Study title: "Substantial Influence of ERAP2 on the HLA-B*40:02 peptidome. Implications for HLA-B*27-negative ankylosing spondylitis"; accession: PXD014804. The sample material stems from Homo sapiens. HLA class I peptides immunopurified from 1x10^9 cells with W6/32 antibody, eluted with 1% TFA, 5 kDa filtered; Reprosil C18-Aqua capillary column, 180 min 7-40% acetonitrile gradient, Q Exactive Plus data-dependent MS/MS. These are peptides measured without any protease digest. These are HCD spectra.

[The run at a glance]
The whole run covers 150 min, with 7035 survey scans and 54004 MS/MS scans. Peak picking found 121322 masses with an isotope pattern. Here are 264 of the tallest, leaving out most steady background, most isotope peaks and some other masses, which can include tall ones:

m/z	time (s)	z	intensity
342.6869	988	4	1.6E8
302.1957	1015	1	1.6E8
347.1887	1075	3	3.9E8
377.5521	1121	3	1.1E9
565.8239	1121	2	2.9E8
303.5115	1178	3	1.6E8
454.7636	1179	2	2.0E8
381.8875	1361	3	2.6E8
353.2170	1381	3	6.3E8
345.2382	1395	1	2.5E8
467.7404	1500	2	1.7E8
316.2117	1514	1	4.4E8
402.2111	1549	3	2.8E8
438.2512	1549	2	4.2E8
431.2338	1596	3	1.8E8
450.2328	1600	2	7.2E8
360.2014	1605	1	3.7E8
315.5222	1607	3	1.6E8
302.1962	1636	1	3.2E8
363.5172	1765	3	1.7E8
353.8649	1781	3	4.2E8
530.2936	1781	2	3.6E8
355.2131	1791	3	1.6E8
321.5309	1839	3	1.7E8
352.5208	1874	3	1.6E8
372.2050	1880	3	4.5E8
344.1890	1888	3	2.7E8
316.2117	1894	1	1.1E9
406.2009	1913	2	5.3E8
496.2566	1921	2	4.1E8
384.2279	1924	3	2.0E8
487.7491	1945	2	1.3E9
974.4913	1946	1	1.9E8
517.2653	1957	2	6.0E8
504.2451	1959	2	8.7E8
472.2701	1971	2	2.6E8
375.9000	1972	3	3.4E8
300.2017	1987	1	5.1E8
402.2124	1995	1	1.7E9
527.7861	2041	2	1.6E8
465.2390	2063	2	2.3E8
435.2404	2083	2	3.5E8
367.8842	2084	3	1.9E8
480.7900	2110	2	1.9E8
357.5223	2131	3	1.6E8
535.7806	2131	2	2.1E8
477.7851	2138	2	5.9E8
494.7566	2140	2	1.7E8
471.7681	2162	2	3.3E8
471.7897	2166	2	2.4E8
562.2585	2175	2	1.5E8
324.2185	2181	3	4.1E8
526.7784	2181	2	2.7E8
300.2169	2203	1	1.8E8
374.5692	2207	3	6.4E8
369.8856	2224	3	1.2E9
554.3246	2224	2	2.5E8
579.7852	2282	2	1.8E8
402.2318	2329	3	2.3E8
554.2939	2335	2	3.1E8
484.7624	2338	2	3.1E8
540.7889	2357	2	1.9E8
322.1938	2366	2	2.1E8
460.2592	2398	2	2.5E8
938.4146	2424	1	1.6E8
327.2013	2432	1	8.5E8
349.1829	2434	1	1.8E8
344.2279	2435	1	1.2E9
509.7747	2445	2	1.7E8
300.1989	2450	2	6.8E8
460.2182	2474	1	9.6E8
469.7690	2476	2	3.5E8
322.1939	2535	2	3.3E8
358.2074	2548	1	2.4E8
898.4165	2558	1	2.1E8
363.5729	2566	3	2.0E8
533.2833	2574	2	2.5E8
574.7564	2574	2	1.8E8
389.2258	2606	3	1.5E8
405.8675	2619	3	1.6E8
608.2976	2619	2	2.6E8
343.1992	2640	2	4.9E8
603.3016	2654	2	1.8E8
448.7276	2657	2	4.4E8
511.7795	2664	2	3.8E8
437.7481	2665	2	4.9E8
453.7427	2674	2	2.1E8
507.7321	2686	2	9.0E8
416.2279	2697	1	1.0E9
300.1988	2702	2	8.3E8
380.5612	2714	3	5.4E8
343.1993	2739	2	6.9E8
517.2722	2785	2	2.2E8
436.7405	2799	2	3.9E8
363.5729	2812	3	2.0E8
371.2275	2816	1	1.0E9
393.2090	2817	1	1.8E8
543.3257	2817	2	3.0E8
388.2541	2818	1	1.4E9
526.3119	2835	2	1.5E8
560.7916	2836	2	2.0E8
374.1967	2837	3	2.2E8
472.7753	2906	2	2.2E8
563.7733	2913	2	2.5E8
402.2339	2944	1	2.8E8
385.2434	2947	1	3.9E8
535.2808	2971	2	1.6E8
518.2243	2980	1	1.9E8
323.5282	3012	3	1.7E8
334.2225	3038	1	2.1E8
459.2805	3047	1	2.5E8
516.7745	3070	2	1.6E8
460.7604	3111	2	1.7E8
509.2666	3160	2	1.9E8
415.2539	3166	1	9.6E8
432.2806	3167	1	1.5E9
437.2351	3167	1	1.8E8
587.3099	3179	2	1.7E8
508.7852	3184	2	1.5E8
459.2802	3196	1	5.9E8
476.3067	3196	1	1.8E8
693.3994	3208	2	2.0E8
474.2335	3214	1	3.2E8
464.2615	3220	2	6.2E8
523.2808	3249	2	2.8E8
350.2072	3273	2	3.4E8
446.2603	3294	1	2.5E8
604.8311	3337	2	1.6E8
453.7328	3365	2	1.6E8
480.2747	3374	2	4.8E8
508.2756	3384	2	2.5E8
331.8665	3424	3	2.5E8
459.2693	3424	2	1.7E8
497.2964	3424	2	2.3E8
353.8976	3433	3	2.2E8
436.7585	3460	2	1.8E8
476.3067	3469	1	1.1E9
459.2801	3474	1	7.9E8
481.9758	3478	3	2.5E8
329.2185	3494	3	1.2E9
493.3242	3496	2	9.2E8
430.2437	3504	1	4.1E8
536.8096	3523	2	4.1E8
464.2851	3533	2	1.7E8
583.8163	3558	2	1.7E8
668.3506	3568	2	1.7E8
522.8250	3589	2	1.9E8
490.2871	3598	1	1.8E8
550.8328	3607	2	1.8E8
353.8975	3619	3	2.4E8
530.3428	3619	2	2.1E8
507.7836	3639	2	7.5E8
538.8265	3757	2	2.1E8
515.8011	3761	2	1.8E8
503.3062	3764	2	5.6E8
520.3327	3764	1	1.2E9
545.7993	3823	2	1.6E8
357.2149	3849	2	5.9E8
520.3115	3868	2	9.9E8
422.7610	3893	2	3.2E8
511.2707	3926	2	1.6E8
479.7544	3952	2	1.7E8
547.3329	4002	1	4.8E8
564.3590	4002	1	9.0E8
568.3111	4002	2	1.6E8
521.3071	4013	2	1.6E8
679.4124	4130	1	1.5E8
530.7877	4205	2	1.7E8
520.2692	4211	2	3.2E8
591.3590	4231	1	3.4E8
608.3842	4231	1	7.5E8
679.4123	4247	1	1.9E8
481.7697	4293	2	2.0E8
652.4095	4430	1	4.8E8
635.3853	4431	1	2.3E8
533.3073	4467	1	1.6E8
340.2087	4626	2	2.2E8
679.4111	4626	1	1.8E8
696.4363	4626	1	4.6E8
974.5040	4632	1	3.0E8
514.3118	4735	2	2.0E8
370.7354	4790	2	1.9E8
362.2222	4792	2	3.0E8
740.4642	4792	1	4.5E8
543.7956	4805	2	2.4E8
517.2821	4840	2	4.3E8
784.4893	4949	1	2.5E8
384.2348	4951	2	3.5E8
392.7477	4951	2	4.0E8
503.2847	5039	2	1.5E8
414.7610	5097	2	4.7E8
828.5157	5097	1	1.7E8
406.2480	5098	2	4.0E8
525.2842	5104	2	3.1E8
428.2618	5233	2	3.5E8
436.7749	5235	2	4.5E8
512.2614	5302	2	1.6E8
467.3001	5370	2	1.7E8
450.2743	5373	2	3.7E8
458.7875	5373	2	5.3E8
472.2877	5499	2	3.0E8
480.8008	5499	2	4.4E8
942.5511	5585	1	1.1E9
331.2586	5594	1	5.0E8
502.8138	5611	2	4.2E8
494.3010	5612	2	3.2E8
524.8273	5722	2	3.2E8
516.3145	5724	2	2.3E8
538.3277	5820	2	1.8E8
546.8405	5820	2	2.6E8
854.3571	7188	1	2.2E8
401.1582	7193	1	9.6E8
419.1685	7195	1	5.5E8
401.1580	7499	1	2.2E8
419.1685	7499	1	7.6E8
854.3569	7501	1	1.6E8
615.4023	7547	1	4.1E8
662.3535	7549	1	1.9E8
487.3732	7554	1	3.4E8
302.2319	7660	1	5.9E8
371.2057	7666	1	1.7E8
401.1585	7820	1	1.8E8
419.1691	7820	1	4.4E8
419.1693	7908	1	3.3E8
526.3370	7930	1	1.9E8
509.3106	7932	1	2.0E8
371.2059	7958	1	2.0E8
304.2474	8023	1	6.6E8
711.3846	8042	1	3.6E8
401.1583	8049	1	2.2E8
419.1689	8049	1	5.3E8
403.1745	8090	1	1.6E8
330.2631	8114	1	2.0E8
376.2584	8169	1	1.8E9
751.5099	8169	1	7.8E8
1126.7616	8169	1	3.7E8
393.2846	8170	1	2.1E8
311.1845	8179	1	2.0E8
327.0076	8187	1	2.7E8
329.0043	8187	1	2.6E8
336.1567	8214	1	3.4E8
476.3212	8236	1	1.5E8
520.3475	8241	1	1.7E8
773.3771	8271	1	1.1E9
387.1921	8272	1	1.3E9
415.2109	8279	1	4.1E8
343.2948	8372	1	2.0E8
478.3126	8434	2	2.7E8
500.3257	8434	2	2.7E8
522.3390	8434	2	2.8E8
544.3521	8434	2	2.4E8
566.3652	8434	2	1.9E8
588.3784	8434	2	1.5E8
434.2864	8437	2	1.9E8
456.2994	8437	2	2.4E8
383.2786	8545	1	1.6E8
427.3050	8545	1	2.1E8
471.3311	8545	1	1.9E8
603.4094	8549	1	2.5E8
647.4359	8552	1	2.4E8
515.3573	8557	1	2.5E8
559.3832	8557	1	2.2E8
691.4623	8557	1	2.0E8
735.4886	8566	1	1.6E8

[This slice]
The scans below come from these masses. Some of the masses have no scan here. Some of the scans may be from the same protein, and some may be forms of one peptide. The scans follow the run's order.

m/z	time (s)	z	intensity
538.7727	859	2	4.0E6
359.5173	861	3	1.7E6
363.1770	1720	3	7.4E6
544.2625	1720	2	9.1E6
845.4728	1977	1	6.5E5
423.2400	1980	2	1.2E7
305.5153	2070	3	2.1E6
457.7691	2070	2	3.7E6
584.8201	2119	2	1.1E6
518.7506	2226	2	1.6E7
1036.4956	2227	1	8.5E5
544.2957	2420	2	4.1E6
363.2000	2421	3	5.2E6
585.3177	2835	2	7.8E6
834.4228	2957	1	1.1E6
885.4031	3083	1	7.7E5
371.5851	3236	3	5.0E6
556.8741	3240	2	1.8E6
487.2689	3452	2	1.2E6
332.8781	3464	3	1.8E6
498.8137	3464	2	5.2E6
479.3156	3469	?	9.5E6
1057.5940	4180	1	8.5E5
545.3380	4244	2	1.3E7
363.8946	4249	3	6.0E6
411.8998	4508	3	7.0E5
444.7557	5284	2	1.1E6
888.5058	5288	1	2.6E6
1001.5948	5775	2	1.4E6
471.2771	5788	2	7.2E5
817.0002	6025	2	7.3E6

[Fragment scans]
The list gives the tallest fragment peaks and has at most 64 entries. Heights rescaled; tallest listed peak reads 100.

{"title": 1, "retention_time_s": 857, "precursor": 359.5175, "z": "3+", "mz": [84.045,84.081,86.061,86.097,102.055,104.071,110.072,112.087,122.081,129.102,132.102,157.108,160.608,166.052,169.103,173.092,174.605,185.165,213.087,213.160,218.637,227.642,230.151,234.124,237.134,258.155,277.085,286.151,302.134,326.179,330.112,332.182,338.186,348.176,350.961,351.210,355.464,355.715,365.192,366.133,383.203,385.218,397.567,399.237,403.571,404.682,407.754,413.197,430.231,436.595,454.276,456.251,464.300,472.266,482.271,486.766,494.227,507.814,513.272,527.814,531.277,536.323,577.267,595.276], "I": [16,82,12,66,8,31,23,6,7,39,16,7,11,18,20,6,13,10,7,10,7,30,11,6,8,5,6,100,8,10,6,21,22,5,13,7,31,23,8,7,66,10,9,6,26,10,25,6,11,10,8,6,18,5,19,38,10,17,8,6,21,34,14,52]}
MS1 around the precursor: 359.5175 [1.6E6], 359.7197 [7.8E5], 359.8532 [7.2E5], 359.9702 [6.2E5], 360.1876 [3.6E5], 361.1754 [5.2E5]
Peak identities: 166.052 y1 +M[Oxidation], 366.133 y3 +AE, 494.227 y4 +K, 595.276 y5 +T, 286.151 b2 +RE, 383.203 b3 +P, 482.271 b4 +V, 456.251 b8 2+, 277.085 y2-H2O, 302.134 y3-CH4SO, 430.231 y4-CH4SO, 531.277 y5-CH4SO, 577.267 y5-H2O, 365.192 b3-H2O, 258.155 a2, 454.276 a4, 338.186 parent-CH4SO 3+, 84.045 Imm-E-H2O, 84.081 Imm-K-NH3, 102.055 Imm-E, 112.087 Imm-R-NH3
Leading candidate: REPVTKAEM[Oxidation]
Confidence: 99%
Could also be: none
Protein: Melanoma-associated antigen 3 (MAGEA3, P43357) (or a close relative)

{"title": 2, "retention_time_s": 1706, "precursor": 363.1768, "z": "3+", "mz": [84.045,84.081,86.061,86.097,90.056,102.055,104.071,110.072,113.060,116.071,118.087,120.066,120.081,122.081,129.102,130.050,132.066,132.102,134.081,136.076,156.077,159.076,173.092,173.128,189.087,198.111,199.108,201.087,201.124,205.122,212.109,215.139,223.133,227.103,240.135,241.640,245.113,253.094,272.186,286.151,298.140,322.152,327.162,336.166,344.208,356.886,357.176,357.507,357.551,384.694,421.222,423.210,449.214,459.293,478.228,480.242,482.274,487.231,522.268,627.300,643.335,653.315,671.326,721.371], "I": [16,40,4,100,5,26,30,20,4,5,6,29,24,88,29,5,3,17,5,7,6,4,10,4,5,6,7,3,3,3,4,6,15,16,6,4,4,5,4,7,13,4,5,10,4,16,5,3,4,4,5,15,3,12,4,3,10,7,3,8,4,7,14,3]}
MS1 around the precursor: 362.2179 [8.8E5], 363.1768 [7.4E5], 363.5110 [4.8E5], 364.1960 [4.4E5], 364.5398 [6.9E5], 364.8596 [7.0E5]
Peak identities: 120.066 y1 +T, 286.151 b2 +RE, 423.210 b3 +H, 212.109 b3 2+, 671.326 b5 +FT, 336.166 b5 2+, 384.694 b6 2+ +P, 449.214 b7 2+ +E, 102.055 y1-H2O, 173.092 y2-H2O, 653.315 b5-H2O, 327.162 b5-H2O 2+, 643.335 a5, 357.176 parent-H2O 3+, 298.140 PEA internal, 84.045 Imm-E-H2O, 110.072 Imm-H, 120.081 Imm-F
Leading candidate: REHFTPEAT
Confidence: 99%
Could also be: none
Protein: Protein mono-ADP-ribosyltransferase PARP4 (PARP4, Q9UKK3)

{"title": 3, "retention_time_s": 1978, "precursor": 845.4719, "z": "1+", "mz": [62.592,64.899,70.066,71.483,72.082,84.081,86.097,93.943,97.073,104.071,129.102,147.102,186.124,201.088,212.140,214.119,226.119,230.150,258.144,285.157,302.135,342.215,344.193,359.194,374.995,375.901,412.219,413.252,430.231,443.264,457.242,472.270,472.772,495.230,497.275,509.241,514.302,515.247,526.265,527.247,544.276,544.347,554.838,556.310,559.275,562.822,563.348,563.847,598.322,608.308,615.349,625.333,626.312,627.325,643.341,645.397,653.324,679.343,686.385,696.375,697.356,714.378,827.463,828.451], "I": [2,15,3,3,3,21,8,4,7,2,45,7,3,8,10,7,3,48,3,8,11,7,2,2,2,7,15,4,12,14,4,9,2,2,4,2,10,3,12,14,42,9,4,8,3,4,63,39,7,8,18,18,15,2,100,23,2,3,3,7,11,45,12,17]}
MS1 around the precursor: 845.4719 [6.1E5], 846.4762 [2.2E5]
Peak identities: 544.347 y5, 645.397 y6 +T, 201.088 b2 +AE, 302.135 b3 +T, 430.231 b4 +K, 544.276 b5 +N, 643.341 b6 +V, 714.378 b7 +A, 412.219 b4-H2O, 526.265 b5-H2O, 527.247 b5-NH3, 625.333 b6-H2O, 626.312 b6-NH3, 696.375 b7-H2O, 697.356 b7-NH3, 615.349 a6, 686.385 a7, 827.463 parent-H2O, 828.451 parent-NH3, 186.124 NV-CO internal, 212.140 TK-H2O internal, 214.119 NV internal, 230.150 TK internal, 285.157 NVA internal, 342.215 KNV internal, 344.193 TKN internal, 359.194 ETK internal, 413.252 KNVA internal, 443.264 TKNV internal, 72.082 Imm-V, 84.081 Imm-K-NH3, 86.097 Imm-L/I
Leading candidate: AETKNVAL
Confidence: 99%
Could also be: none
Protein: Formin-like protein 3 (FMNL3, Q8IVF7)

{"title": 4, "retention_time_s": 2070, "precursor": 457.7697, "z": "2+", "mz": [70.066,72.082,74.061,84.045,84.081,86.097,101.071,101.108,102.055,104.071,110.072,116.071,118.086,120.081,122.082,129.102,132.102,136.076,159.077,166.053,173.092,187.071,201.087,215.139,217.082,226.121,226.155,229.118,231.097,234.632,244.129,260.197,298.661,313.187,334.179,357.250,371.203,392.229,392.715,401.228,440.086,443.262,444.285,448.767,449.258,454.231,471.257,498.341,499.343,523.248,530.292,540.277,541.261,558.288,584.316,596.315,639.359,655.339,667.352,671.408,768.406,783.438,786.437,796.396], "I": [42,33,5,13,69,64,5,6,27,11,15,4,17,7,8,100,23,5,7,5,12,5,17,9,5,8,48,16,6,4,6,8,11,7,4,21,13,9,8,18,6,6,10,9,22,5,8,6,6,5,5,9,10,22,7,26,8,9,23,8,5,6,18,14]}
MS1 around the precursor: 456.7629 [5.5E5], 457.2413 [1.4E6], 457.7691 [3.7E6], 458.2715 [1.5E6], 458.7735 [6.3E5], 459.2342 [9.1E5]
Peak identities: 132.102 y1 +L, 260.197 y2 +K, 357.250 y3 +P, 444.285 y4 +S, 671.408 y6 +NI, 786.437 y7 +D, 244.129 b2 +KD, 471.257 b4 +NI, 558.288 b5 +S, 655.339 b6 +P, 783.438 b7 +K, 226.121 b2-H2O, 454.231 b4-NH3, 540.277 b5-H2O, 541.261 b5-NH3, 101.108 a1, 443.262 a4, 530.292 a5, 448.767 parent-H2O 2+, 449.258 parent-NH3 2+, 313.187 SPK internal, 70.066 Imm-P, 84.081 Imm-K-NH3, 86.097 Imm-L/I
Leading candidate: KDNISPKL
Confidence: 99%
Could also be: none
Protein: Eukaryotic translation initiation factor 4 gamma 2 (EIF4G2, P78344)

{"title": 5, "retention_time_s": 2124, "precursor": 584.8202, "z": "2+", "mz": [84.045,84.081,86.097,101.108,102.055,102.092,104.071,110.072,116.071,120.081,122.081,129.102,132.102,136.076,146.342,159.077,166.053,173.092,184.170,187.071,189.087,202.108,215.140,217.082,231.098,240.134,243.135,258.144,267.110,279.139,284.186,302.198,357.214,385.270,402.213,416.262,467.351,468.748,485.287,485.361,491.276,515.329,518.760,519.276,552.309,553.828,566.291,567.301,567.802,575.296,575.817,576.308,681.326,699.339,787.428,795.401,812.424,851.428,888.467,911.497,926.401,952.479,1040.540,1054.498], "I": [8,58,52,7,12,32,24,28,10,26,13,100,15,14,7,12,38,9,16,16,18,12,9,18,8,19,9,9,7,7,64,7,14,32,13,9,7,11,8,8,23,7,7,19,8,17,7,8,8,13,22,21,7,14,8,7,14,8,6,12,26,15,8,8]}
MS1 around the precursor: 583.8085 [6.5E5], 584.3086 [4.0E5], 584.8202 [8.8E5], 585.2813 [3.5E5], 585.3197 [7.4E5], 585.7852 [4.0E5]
Peak identities: 132.102 y1 +L, 699.339 y7, 812.424 y8 +I, 911.497 y9 +V, 1040.540 y10 +E, 258.144 b2 +KE, 357.214 b3 +V, 468.748 b9 2+, 519.276 b10 2+ +T, 215.140 y2-H2O, 681.326 y7-H2O, 795.401 y8-NH3, 240.134 b2-H2O, 101.108 a1, 575.817 parent-H2O 2+, 576.308 parent-NH3 2+, 84.045 Imm-E-H2O, 84.081 Imm-K-NH3, 86.097 Imm-L/I, 102.055 Imm-E, 110.072 Imm-H
Leading candidate: KEVIGGTNHTL
Confidence: 99%
Could also be: none
Protein: NFX1-type zinc finger-containing protein 1 (ZNFX1, Q9P2E3)

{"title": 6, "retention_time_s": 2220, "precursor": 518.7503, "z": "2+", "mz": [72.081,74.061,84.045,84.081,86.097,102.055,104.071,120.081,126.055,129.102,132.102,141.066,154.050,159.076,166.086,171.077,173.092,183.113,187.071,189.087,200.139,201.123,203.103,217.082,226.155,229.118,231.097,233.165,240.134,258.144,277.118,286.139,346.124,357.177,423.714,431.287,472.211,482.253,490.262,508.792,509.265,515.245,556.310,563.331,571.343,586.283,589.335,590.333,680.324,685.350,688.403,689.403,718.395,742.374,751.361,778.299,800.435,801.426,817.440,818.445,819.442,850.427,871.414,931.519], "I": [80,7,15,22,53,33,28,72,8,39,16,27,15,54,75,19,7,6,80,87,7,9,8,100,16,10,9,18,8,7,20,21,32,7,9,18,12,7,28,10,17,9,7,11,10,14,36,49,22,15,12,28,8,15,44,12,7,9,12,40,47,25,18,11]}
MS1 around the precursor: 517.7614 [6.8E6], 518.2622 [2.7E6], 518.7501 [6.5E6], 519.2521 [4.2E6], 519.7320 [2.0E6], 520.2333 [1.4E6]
Peak identities: 166.086 y1 +F, 680.324 y5, 751.361 y6 +A, 850.427 y7 +V, 187.071 b2 +GE, 286.139 b3 +V, 357.177 b4 +A, 742.374 b7 +KQE, 871.414 b8 +E, 277.118 y2-H2O, 159.076 a2, 258.144 a3, 515.245 KQEE internal, 72.081 Imm-V, 84.045 Imm-E-H2O, 84.081 Imm-K-NH3, 102.055 Imm-E, 120.081 Imm-F
Leading candidate: GEVAKQEEF
Confidence: 99%
Could also be: none
Protein: Kelch-like ECH-associated protein 1 (KEAP1, Q14145)

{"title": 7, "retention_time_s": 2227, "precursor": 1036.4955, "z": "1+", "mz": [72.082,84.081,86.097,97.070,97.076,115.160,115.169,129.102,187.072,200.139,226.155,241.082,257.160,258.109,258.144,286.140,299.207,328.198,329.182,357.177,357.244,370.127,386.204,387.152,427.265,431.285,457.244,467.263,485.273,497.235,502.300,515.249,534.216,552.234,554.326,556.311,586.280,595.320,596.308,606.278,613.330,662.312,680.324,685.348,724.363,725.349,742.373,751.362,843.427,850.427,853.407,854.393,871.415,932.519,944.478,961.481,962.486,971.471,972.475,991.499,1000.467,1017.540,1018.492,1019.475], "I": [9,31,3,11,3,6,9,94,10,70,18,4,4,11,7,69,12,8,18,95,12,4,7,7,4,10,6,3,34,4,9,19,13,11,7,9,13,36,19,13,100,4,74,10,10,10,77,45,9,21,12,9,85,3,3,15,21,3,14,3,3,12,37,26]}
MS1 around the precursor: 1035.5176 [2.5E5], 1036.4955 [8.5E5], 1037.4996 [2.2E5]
Same neutral mass as scan 6, at another charge and at about the same time. The peaks in common include that scan's b2, b3, b4, b7, b8, y5, y6 and y7.
Peak identities: 552.234 y4, 680.324 y5 +K, 751.362 y6 +A, 850.427 y7 +V, 187.072 b2 +GE, 286.140 b3 +V, 357.177 b4 +A, 485.273 b5 +K, 613.330 b6 +Q, 742.373 b7 +E, 871.415 b8 +E, 534.216 y4-H2O, 662.312 y5-H2O, 467.263 b5-H2O, 595.320 b6-H2O, 596.308 b6-NH3, 724.363 b7-H2O, 725.349 b7-NH3, 853.407 b8-H2O, 854.393 b8-NH3, 258.144 a3, 329.182 a4, 843.427 a8, 1018.492 parent-H2O, 1019.475 parent-NH3, 200.139 AK internal, 257.160 KQ internal, 258.109 QE internal, 299.207 VAK internal, 328.198 AKQ internal, 386.204 KQE internal, 387.152 QEE internal, 427.265 VAKQ internal, 457.244 AKQE internal, 515.249 KQEE internal, 72.082 Imm-V, 84.081 Imm-K-NH3
Leading candidate: GEVAKQEEF
Confidence: 99%
Could also be: none
Protein: Kelch-like ECH-associated protein 1 (KEAP1, Q14145)

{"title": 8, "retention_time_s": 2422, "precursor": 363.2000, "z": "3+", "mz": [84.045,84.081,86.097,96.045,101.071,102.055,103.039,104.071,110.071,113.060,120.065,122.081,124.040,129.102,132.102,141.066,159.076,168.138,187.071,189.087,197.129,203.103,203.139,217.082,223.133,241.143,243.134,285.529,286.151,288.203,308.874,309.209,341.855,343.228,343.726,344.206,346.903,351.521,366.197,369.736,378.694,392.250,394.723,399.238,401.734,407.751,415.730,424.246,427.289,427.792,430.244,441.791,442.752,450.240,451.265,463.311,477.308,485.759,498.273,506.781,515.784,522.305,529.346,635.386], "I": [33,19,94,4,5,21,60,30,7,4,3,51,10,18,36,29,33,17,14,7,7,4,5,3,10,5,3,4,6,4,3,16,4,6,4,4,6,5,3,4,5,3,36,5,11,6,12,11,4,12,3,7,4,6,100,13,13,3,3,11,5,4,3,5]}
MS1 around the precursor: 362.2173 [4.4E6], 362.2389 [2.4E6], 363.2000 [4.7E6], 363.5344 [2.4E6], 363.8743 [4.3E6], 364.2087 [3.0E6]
Peak identities: 132.102 y1 +L, 288.203 y2 +R, 529.346 y4 +QL, 343.228 y5 2+ +R, 407.751 y6 2+ +E, 451.265 y7 2+ +S, 515.784 y8 2+ +E, 187.071 b2 +GE, 399.238 y6-NH3 2+, 442.752 y7-NH3 2+, 506.781 y8-H2O 2+, 159.076 a2, 84.045 Imm-E-H2O, 86.097 Imm-L/I, 101.071 Imm-Q, 102.055 Imm-E
Leading candidate: GESERQLRL
Confidence: 99%
Could also be: none
Protein: ATPase family AAA domain-containing protein 2 (ATAD2, Q6PL18) (or a close relative)

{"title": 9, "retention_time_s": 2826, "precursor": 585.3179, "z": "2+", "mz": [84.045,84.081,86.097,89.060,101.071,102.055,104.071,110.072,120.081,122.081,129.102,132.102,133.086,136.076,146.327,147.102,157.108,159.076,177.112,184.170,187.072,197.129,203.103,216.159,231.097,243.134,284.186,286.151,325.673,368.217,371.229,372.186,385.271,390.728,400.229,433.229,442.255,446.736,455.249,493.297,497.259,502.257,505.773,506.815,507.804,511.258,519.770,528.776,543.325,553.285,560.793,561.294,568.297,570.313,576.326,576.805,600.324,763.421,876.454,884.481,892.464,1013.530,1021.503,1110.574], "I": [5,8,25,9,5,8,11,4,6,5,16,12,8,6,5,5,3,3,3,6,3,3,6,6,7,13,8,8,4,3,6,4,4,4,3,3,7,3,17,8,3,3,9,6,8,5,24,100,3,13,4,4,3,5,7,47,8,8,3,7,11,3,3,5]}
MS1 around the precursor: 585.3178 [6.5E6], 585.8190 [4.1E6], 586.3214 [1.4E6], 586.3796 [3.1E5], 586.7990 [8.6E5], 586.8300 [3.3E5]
Peak identities: 132.102 y1 +L, 600.324 y5, 884.481 y7 +RQ, 1013.530 y8 +E, 286.151 b2 +RE, 442.255 b3 +R, 570.313 b4 +Q, 390.728 b6 2+ +PL, 455.249 b7 2+ +E, 519.770 b8 2+ +E, 243.134 y2-H2O, 553.285 b4-NH3, 325.673 b5-NH3 2+, 763.421 b6-NH3, 892.464 b7-NH3, 446.736 b7-NH3 2+, 1021.503 b8-NH3, 511.258 b8-NH3 2+, 576.805 parent-NH3 2+, 84.045 Imm-E-H2O, 86.097 Imm-L/I, 101.071 Imm-Q, 102.055 Imm-E
Leading candidate: RERQPLEEL
Confidence: 99%
Could also be: none
Protein: Formin-like protein 3 (FMNL3, Q8IVF7)

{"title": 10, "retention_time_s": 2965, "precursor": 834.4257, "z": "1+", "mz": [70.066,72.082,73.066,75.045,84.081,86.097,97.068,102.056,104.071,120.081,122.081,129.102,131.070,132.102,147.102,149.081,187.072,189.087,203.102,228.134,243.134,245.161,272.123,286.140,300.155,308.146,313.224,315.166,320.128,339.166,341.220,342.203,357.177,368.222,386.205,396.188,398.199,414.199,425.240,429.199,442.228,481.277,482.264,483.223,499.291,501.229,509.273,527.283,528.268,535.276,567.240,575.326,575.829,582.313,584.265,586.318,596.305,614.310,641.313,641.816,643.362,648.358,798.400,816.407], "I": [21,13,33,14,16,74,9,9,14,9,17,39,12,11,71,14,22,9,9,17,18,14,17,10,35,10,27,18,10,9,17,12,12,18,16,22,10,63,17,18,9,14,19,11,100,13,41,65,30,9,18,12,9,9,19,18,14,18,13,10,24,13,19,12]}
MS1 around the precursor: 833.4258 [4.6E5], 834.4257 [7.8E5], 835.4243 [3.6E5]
Peak identities: 308.146 y3 +STT, 535.276 y6 +GGI, 648.358 y7 +L, 187.072 b2 +GE, 300.155 b3 +L, 357.177 b4 +G, 414.199 b5 +G, 527.283 b6 +I, 614.310 b7 +S, 203.102 y2-H2O, 339.166 b4-H2O, 396.188 b5-H2O, 509.273 b6-H2O, 596.305 b7-H2O, 386.205 a5, 499.291 a6, 586.318 a7, 816.407 parent-H2O, 228.134 LGG internal, 315.166 GGIS internal, 341.220 LGGI internal, 86.097 Imm-L/I, 102.056 Imm-E
Leading candidate: GELGGISTT
Confidence: 90%
Could also be: none
Protein: A-kinase anchor protein 13 (AKAP13, Q12802)

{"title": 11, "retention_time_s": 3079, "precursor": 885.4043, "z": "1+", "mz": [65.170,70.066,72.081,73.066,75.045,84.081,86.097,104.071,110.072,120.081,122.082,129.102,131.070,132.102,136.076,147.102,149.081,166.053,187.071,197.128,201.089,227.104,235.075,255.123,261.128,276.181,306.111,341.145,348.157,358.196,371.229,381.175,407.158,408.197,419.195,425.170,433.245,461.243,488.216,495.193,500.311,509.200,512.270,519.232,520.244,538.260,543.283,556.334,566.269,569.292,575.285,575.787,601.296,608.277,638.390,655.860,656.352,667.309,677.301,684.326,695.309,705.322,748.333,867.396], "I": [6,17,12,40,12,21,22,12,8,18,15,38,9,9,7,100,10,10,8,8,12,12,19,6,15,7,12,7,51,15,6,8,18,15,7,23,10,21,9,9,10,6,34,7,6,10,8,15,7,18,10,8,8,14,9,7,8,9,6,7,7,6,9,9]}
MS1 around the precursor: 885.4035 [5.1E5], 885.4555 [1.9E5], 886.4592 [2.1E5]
Peak identities: 425.170 y4, 538.260 y5 +I, 201.089 b2 +AE, 348.157 b3 +F, 461.243 b4 +I, 608.277 b5 +M[Oxidation], 695.309 b6 +S, 407.158 y4-H2O, 520.244 y5-H2O, 667.309 y6-H2O, 677.301 b6-H2O, 748.333 b7-H2O, 433.245 a4, 867.396 parent-H2O, 306.111 M[Oxidation]SA internal, 408.197 FIM[Oxidation] internal, 419.195 IM[Oxidation]SA internal, 86.097 Imm-L/I, 120.081 Imm-F
Leading candidate: AEFIM[Oxidation]SAT
Confidence: 99%
Could also be: none
Protein: Protein mono-ADP-ribosyltransferase PARP4 (PARP4, Q9UKK3)

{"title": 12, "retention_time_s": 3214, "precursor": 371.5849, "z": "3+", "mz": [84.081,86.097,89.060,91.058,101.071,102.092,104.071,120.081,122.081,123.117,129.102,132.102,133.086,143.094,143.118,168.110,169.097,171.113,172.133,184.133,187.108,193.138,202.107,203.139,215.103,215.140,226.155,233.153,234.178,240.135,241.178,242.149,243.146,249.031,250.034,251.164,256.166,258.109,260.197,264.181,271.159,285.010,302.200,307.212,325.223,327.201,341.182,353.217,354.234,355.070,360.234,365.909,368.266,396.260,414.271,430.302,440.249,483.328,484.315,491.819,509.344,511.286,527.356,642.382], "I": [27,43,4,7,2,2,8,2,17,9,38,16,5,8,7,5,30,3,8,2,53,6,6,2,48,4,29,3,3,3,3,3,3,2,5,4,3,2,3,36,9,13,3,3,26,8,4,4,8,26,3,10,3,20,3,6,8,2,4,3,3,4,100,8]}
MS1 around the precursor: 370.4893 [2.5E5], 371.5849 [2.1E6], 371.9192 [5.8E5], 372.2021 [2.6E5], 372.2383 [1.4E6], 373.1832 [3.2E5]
Peak identities: 132.102 y1 +L, 260.197 y2 +K, 484.315 b4, 483.328 y4-H2O, 240.135 b2-H2O, 353.217 b3-H2O, 365.909 parent-NH3 3+, 84.081 Imm-K-NH3, 86.097 Imm-L/I, 101.071 Imm-Q
Leading candidate: KELLKQIKL
Confidence: 90%
Could also be: none
Protein: Eukaryotic translation initiation factor 4 gamma 2 (EIF4G2, P78344)

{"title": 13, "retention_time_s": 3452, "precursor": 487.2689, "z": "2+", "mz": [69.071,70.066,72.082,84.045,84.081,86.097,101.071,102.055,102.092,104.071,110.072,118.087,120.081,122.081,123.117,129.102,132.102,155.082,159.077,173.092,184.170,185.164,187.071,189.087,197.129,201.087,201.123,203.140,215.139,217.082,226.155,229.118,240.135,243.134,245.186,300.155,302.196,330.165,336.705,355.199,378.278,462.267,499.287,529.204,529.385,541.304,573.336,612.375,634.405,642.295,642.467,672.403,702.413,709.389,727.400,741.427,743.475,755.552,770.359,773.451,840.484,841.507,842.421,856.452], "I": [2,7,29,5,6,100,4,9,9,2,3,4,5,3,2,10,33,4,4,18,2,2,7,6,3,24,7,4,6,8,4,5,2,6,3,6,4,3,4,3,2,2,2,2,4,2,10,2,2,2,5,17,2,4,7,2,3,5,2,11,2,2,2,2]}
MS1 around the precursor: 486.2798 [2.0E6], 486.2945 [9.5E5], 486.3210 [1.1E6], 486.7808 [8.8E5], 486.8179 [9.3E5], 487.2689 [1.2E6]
Peak identities: 118.087 y1 +V, 702.413 y6, 773.451 y7 +A, 201.087 b2 +AE, 541.304 b5 +ALR, 741.427 b7 +IS, 856.452 b8 +D, 173.092 a2, 201.123 IS internal, 72.082 Imm-V, 84.045 Imm-E-H2O, 86.097 Imm-L/I, 102.055 Imm-E
Leading candidate: AEALRISDV
Confidence: 99%
Could also be: none
Protein: Chromobox protein homolog 6 (CBX6, O95503)

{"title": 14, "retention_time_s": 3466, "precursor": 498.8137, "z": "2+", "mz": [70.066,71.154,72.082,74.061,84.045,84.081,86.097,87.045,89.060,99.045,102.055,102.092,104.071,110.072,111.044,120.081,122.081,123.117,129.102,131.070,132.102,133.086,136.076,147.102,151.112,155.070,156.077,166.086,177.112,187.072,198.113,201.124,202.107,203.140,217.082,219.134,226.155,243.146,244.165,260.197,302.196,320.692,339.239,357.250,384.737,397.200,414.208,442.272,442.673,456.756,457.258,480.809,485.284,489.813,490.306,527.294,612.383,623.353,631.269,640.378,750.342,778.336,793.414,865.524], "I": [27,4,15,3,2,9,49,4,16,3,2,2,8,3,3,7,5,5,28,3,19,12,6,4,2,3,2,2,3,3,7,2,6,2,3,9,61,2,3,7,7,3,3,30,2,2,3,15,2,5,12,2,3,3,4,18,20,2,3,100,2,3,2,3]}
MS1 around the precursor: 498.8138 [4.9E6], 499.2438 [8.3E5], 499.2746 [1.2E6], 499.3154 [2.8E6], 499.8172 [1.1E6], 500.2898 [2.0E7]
Peak identities: 132.102 y1 +L, 260.197 y2 +K, 357.250 y3 +P, 414.208 b3 +REQ, 527.294 b4 +L, 640.378 b5 +L, 320.692 b5 2+, 865.524 b7 +PK, 339.239 y3-H2O, 623.353 b5-NH3, 612.383 a5, 489.813 parent-H2O 2+, 226.155 PK internal, 70.066 Imm-P, 84.045 Imm-E-H2O, 84.081 Imm-K-NH3, 86.097 Imm-L/I, 102.055 Imm-E
Leading candidate: REQLLPKL
Confidence: 99%
Could also be: none
Protein: BRCA1-associated RING domain protein 1 (BARD1, Q99728)

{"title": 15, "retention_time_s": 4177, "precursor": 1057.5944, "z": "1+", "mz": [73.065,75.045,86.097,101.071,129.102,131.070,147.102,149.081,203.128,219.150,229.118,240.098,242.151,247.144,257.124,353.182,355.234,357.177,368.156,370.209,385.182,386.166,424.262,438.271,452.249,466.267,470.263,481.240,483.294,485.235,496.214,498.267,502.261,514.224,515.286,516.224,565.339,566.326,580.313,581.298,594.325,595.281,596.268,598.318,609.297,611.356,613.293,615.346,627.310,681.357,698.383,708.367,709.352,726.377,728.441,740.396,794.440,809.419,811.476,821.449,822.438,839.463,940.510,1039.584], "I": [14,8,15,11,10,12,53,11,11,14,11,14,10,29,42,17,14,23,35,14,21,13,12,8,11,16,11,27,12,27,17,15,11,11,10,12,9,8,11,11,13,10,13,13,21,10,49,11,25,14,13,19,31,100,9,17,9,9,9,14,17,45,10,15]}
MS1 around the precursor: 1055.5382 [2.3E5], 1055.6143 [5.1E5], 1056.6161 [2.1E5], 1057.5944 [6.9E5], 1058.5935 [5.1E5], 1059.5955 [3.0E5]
Peak identities: 229.118 b2 +VE, 357.177 b3 +Q, 485.235 b4 +Q, 613.293 b5 +Q, 726.377 b6 +L, 839.463 b7 +I, 940.510 b8 +T, 595.281 b5-H2O, 596.268 b5-NH3, 708.367 b6-H2O, 709.352 b6-NH3, 821.449 b7-H2O, 822.438 b7-NH3, 698.383 a6, 1039.584 parent-H2O, 355.234 QLI internal, 368.156 EQQ-H2O internal, 370.209 QQL internal, 385.182 QQQ internal, 386.166 EQQ internal, 483.294 QQLI internal, 498.267 QQQL internal, 514.224 EQQQ internal, 86.097 Imm-L/I, 101.071 Imm-Q
Leading candidate: VEQQQLITV
Confidence: 70%
Could also be: QQQLEVLLS [25%]
Protein: ATPase family AAA domain-containing protein 2 (ATAD2, Q6PL18), if the peptide is right

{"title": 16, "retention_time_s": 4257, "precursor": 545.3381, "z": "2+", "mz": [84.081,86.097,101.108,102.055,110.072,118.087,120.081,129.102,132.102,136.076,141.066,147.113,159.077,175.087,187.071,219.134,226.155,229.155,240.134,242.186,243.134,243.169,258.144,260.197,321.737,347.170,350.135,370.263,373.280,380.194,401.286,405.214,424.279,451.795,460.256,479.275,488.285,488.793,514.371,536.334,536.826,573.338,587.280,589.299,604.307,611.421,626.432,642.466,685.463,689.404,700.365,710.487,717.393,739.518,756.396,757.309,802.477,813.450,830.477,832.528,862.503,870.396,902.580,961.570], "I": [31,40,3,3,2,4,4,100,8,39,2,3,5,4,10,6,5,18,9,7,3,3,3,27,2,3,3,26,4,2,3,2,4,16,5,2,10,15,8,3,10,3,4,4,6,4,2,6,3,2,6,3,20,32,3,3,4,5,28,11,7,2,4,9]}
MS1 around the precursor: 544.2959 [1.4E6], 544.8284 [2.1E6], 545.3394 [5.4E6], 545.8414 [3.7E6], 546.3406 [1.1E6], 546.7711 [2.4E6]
Peak identities: 132.102 y1 +I, 260.197 y2 +K, 373.280 y3 +I, 685.463 y6 +AQI, 832.528 y7 +F, 961.570 y8 +E, 258.144 b2 +KE, 405.214 b3 +F, 604.307 b5 +AQ, 717.393 b6 +I, 830.477 b7 +I, 242.186 y2-H2O, 243.169 y2-NH3, 240.134 b2-H2O, 587.280 b5-NH3, 700.365 b6-NH3, 813.450 b7-NH3, 101.108 a1, 802.477 a7, 536.334 parent-H2O 2+, 536.826 parent-NH3 2+, 347.170 FAQ internal, 460.256 FAQI internal, 84.081 Imm-K-NH3, 86.097 Imm-L/I, 102.055 Imm-E, 120.081 Imm-F
Leading candidate: KEFAQIIKI
Confidence: 99%
Could also be: none
Protein: Fumarate hydratase, mitochondrial (FH, P07954)

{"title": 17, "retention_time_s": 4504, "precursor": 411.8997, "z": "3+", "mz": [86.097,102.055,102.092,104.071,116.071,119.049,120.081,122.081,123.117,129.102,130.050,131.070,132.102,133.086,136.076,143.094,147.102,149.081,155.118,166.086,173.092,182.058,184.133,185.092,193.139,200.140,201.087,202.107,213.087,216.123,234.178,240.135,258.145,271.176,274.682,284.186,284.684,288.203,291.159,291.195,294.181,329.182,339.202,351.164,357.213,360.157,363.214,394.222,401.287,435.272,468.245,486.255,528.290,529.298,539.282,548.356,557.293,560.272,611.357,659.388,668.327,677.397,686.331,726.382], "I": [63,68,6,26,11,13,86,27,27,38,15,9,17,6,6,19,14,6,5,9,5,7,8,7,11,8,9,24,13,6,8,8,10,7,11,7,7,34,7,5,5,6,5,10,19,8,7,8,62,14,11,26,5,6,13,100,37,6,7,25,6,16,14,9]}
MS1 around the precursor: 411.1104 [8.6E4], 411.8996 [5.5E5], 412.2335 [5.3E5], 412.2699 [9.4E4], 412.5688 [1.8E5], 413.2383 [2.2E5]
Peak identities: 132.102 y1 +L, 288.203 y2 +R, 401.287 y3 +L, 548.356 y4 +F, 274.682 y4 2+, 677.397 y5 +E, 339.202 y5 2+, 258.145 b2 +KE, 357.213 b3 +V, 486.255 b4 +E, 557.293 b5 +A, 686.331 b6 +E, 271.176 y2-NH3, 659.388 y5-H2O, 240.135 b2-H2O, 468.245 b4-H2O, 539.282 b5-H2O, 668.327 b6-H2O, 529.298 a5, 173.092 EA-CO internal, 201.087 EA internal, 86.097 Imm-L/I, 102.055 Imm-E, 120.081 Imm-F
Leading candidate: KEVEAEFLRL
Confidence: 99%
Could also be: none
Protein: Inositol 1,4,5-triphosphate receptor associated 2 (IRAG2, Q12912)

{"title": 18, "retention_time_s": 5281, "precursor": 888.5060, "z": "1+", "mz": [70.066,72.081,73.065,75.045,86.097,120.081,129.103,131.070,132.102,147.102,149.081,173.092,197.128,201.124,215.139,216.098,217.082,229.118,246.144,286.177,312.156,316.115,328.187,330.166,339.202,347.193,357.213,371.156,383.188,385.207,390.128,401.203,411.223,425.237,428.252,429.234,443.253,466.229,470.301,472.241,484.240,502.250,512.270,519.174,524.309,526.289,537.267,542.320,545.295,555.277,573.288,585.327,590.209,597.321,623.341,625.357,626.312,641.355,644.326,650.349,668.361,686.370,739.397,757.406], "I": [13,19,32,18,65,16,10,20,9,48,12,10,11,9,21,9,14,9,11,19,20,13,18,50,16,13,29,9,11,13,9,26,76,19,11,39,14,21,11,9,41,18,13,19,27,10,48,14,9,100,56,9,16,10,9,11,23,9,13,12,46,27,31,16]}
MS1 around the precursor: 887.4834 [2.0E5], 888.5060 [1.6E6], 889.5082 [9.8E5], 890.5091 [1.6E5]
Peak identities: 132.102 y1 +L, 217.082 b2 +SE, 330.166 b3 +L, 401.203 b4 +A, 502.250 b5 +T, 573.288 b6 +A, 686.370 b7 +L, 757.406 b8 +A, 470.301 y5-H2O, 383.188 b4-H2O, 484.240 b5-H2O, 555.277 b6-H2O, 668.361 b7-H2O, 739.397 b8-H2O, 545.295 a6, 286.177 LAT internal, 357.213 LATA internal, 86.097 Imm-L/I
Leading candidate: SELATALAL
Confidence: 90%
Could also be: none

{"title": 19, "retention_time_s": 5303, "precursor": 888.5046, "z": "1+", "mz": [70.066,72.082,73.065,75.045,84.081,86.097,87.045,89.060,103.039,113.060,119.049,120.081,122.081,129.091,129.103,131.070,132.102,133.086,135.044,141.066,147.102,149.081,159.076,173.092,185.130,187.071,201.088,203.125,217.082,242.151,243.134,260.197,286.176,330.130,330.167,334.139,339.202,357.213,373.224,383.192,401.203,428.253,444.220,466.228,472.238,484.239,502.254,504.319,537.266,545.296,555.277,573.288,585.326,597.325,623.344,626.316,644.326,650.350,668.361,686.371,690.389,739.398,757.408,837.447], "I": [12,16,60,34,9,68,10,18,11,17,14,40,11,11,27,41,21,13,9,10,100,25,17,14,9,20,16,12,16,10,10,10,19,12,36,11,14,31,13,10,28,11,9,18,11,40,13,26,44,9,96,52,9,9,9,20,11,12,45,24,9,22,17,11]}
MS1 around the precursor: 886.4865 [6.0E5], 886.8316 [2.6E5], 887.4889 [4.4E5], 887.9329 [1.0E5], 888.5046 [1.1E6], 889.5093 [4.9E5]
Same precursor as scan 18 and at about the same time. Shared peaks include scan 18's b2, b3, b4, b5, b6, b7, b8 and y1.
Peak identities: 132.102 y1 +L, 217.082 b2 +SE, 330.167 b3 +L, 401.203 b4 +A, 502.254 b5 +T, 573.288 b6 +A, 686.371 b7 +L, 757.408 b8 +A, 185.130 y2-H2O, 383.192 b4-H2O, 484.239 b5-H2O, 555.277 b6-H2O, 668.361 b7-H2O, 739.398 b8-H2O, 545.296 a6, 286.176 LAT internal, 357.213 LATA internal, 86.097 Imm-L/I
Leading candidate: SELATALAL
Confidence: 85%
Could also be: none

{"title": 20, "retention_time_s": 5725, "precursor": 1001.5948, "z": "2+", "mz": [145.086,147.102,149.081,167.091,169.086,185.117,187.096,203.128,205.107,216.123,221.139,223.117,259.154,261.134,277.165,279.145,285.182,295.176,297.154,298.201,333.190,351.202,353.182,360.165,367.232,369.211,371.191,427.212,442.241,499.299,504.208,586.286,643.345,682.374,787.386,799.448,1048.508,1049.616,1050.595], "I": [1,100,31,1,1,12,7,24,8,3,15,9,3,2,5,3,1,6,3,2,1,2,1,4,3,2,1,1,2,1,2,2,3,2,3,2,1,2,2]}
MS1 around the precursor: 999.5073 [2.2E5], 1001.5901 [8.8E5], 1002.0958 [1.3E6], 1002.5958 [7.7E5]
Peak identities: none made
Leading candidate: not identified

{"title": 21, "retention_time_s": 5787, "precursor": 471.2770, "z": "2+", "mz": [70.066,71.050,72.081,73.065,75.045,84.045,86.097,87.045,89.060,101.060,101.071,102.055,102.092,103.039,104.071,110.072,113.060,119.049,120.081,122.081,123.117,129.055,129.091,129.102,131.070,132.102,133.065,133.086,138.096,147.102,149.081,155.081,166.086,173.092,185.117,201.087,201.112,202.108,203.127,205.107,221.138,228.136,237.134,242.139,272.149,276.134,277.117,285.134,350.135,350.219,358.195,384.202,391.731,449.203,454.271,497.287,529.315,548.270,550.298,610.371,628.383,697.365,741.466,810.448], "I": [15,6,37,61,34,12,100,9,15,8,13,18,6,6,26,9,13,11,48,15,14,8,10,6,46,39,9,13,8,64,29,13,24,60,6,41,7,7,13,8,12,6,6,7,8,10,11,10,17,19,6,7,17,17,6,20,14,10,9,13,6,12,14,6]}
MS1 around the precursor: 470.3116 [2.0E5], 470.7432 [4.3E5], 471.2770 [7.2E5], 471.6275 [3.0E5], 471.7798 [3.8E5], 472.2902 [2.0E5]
Peak identities: 132.102 y1 +L, 529.315 y4 +HFL, 628.383 y5 +V, 741.466 y6 +L, 201.087 b2 +AE, 550.298 b5 +LVH, 697.365 b6 +F, 810.448 b7 +L, 173.092 a2, 350.219 LVH internal, 384.202 VHF internal, 497.287 LVHF internal, 72.081 Imm-V, 84.045 Imm-E-H2O, 86.097 Imm-L/I, 102.055 Imm-E, 110.072 Imm-H, 120.081 Imm-F
Leading candidate: AELVHFLL
Confidence: 99%
Could also be: none
Protein: Melanoma-associated antigen 3 (MAGEA3, P43357) (or a close relative)

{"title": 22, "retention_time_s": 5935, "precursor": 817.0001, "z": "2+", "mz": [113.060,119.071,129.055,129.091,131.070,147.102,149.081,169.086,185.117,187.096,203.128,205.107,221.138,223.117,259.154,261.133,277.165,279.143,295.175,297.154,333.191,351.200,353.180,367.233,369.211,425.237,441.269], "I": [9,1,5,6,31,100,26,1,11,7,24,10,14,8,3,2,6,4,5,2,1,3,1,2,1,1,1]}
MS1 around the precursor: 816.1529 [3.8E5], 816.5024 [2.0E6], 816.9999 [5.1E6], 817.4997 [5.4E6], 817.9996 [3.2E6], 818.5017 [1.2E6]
Peak identities: none made
Leading candidate: no reliable match

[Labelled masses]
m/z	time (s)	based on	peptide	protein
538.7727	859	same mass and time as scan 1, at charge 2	REPVTKAEM[Oxidation]	MAGEA3 (or a close relative)
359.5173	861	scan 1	REPVTKAEM[Oxidation]	MAGEA3 (or a close relative)
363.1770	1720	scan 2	REHFTPEAT	PARP4
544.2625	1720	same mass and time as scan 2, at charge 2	REHFTPEAT	PARP4
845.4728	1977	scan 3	AETKNVAL	FMNL3
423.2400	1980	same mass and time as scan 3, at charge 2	AETKNVAL	FMNL3
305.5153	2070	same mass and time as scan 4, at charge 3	KDNISPKL	EIF4G2
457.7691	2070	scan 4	KDNISPKL	EIF4G2
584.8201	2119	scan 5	KEVIGGTNHTL	ZNFX1
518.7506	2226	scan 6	GEVAKQEEF	KEAP1
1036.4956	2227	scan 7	GEVAKQEEF	KEAP1
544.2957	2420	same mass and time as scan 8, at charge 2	GESERQLRL	ATAD2 (or a close relative)
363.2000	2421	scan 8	GESERQLRL	ATAD2 (or a close relative)
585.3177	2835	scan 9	RERQPLEEL	FMNL3
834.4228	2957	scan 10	GELGGISTT	AKAP13
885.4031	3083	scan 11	AEFIM[Oxidation]SAT	PARP4
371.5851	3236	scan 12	KELLKQIKL	EIF4G2
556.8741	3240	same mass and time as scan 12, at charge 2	KELLKQIKL	EIF4G2
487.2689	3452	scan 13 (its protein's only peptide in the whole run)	AEALRISDV	CBX6 (rests on one peptide)
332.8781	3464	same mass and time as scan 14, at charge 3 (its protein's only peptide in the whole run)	REQLLPKL	BARD1 (rests on one peptide)
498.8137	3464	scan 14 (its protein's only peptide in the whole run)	REQLLPKL	BARD1 (rests on one peptide)
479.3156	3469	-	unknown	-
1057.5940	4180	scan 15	VEQQQLITV (uncertain)	ATAD2, if the peptide is right
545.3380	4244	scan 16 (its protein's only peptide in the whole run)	KEFAQIIKI	FH (rests on one peptide)
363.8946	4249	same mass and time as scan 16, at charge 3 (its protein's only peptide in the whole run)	KEFAQIIKI	FH (rests on one peptide)
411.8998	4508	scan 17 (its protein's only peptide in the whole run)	KEVEAEFLRL	IRAG2 (rests on one peptide)
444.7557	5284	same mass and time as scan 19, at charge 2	SELATALAL	-
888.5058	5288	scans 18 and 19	SELATALAL	-
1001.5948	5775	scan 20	unknown	-
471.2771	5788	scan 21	AELVHFLL	MAGEA3 (or a close relative)
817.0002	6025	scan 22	unknown	-

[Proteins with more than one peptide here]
- Scans 1 and 21: 2 peptides of Melanoma-associated antigen 3 (MAGEA3, P43357). These scans cover residues 114-121 and 127-135 of its 314 residues. Each could also come from a close relative.
- Scans 2 and 11: 2 peptides of Protein mono-ADP-ribosyltransferase PARP4 (PARP4, Q9UKK3). These scans cover residues 230-238 and 938-945 of its 1724 residues.
- Scans 3 and 9: 2 peptides of Formin-like protein 3 (FMNL3, Q8IVF7). These scans cover residues 388-395 and 699-707 of its 1028 residues.
- Scans 4 and 12: 2 peptides of Eukaryotic translation initiation factor 4 gamma 2 (EIF4G2, P78344). These scans cover residues 735-743 and 755-762 of its 907 residues.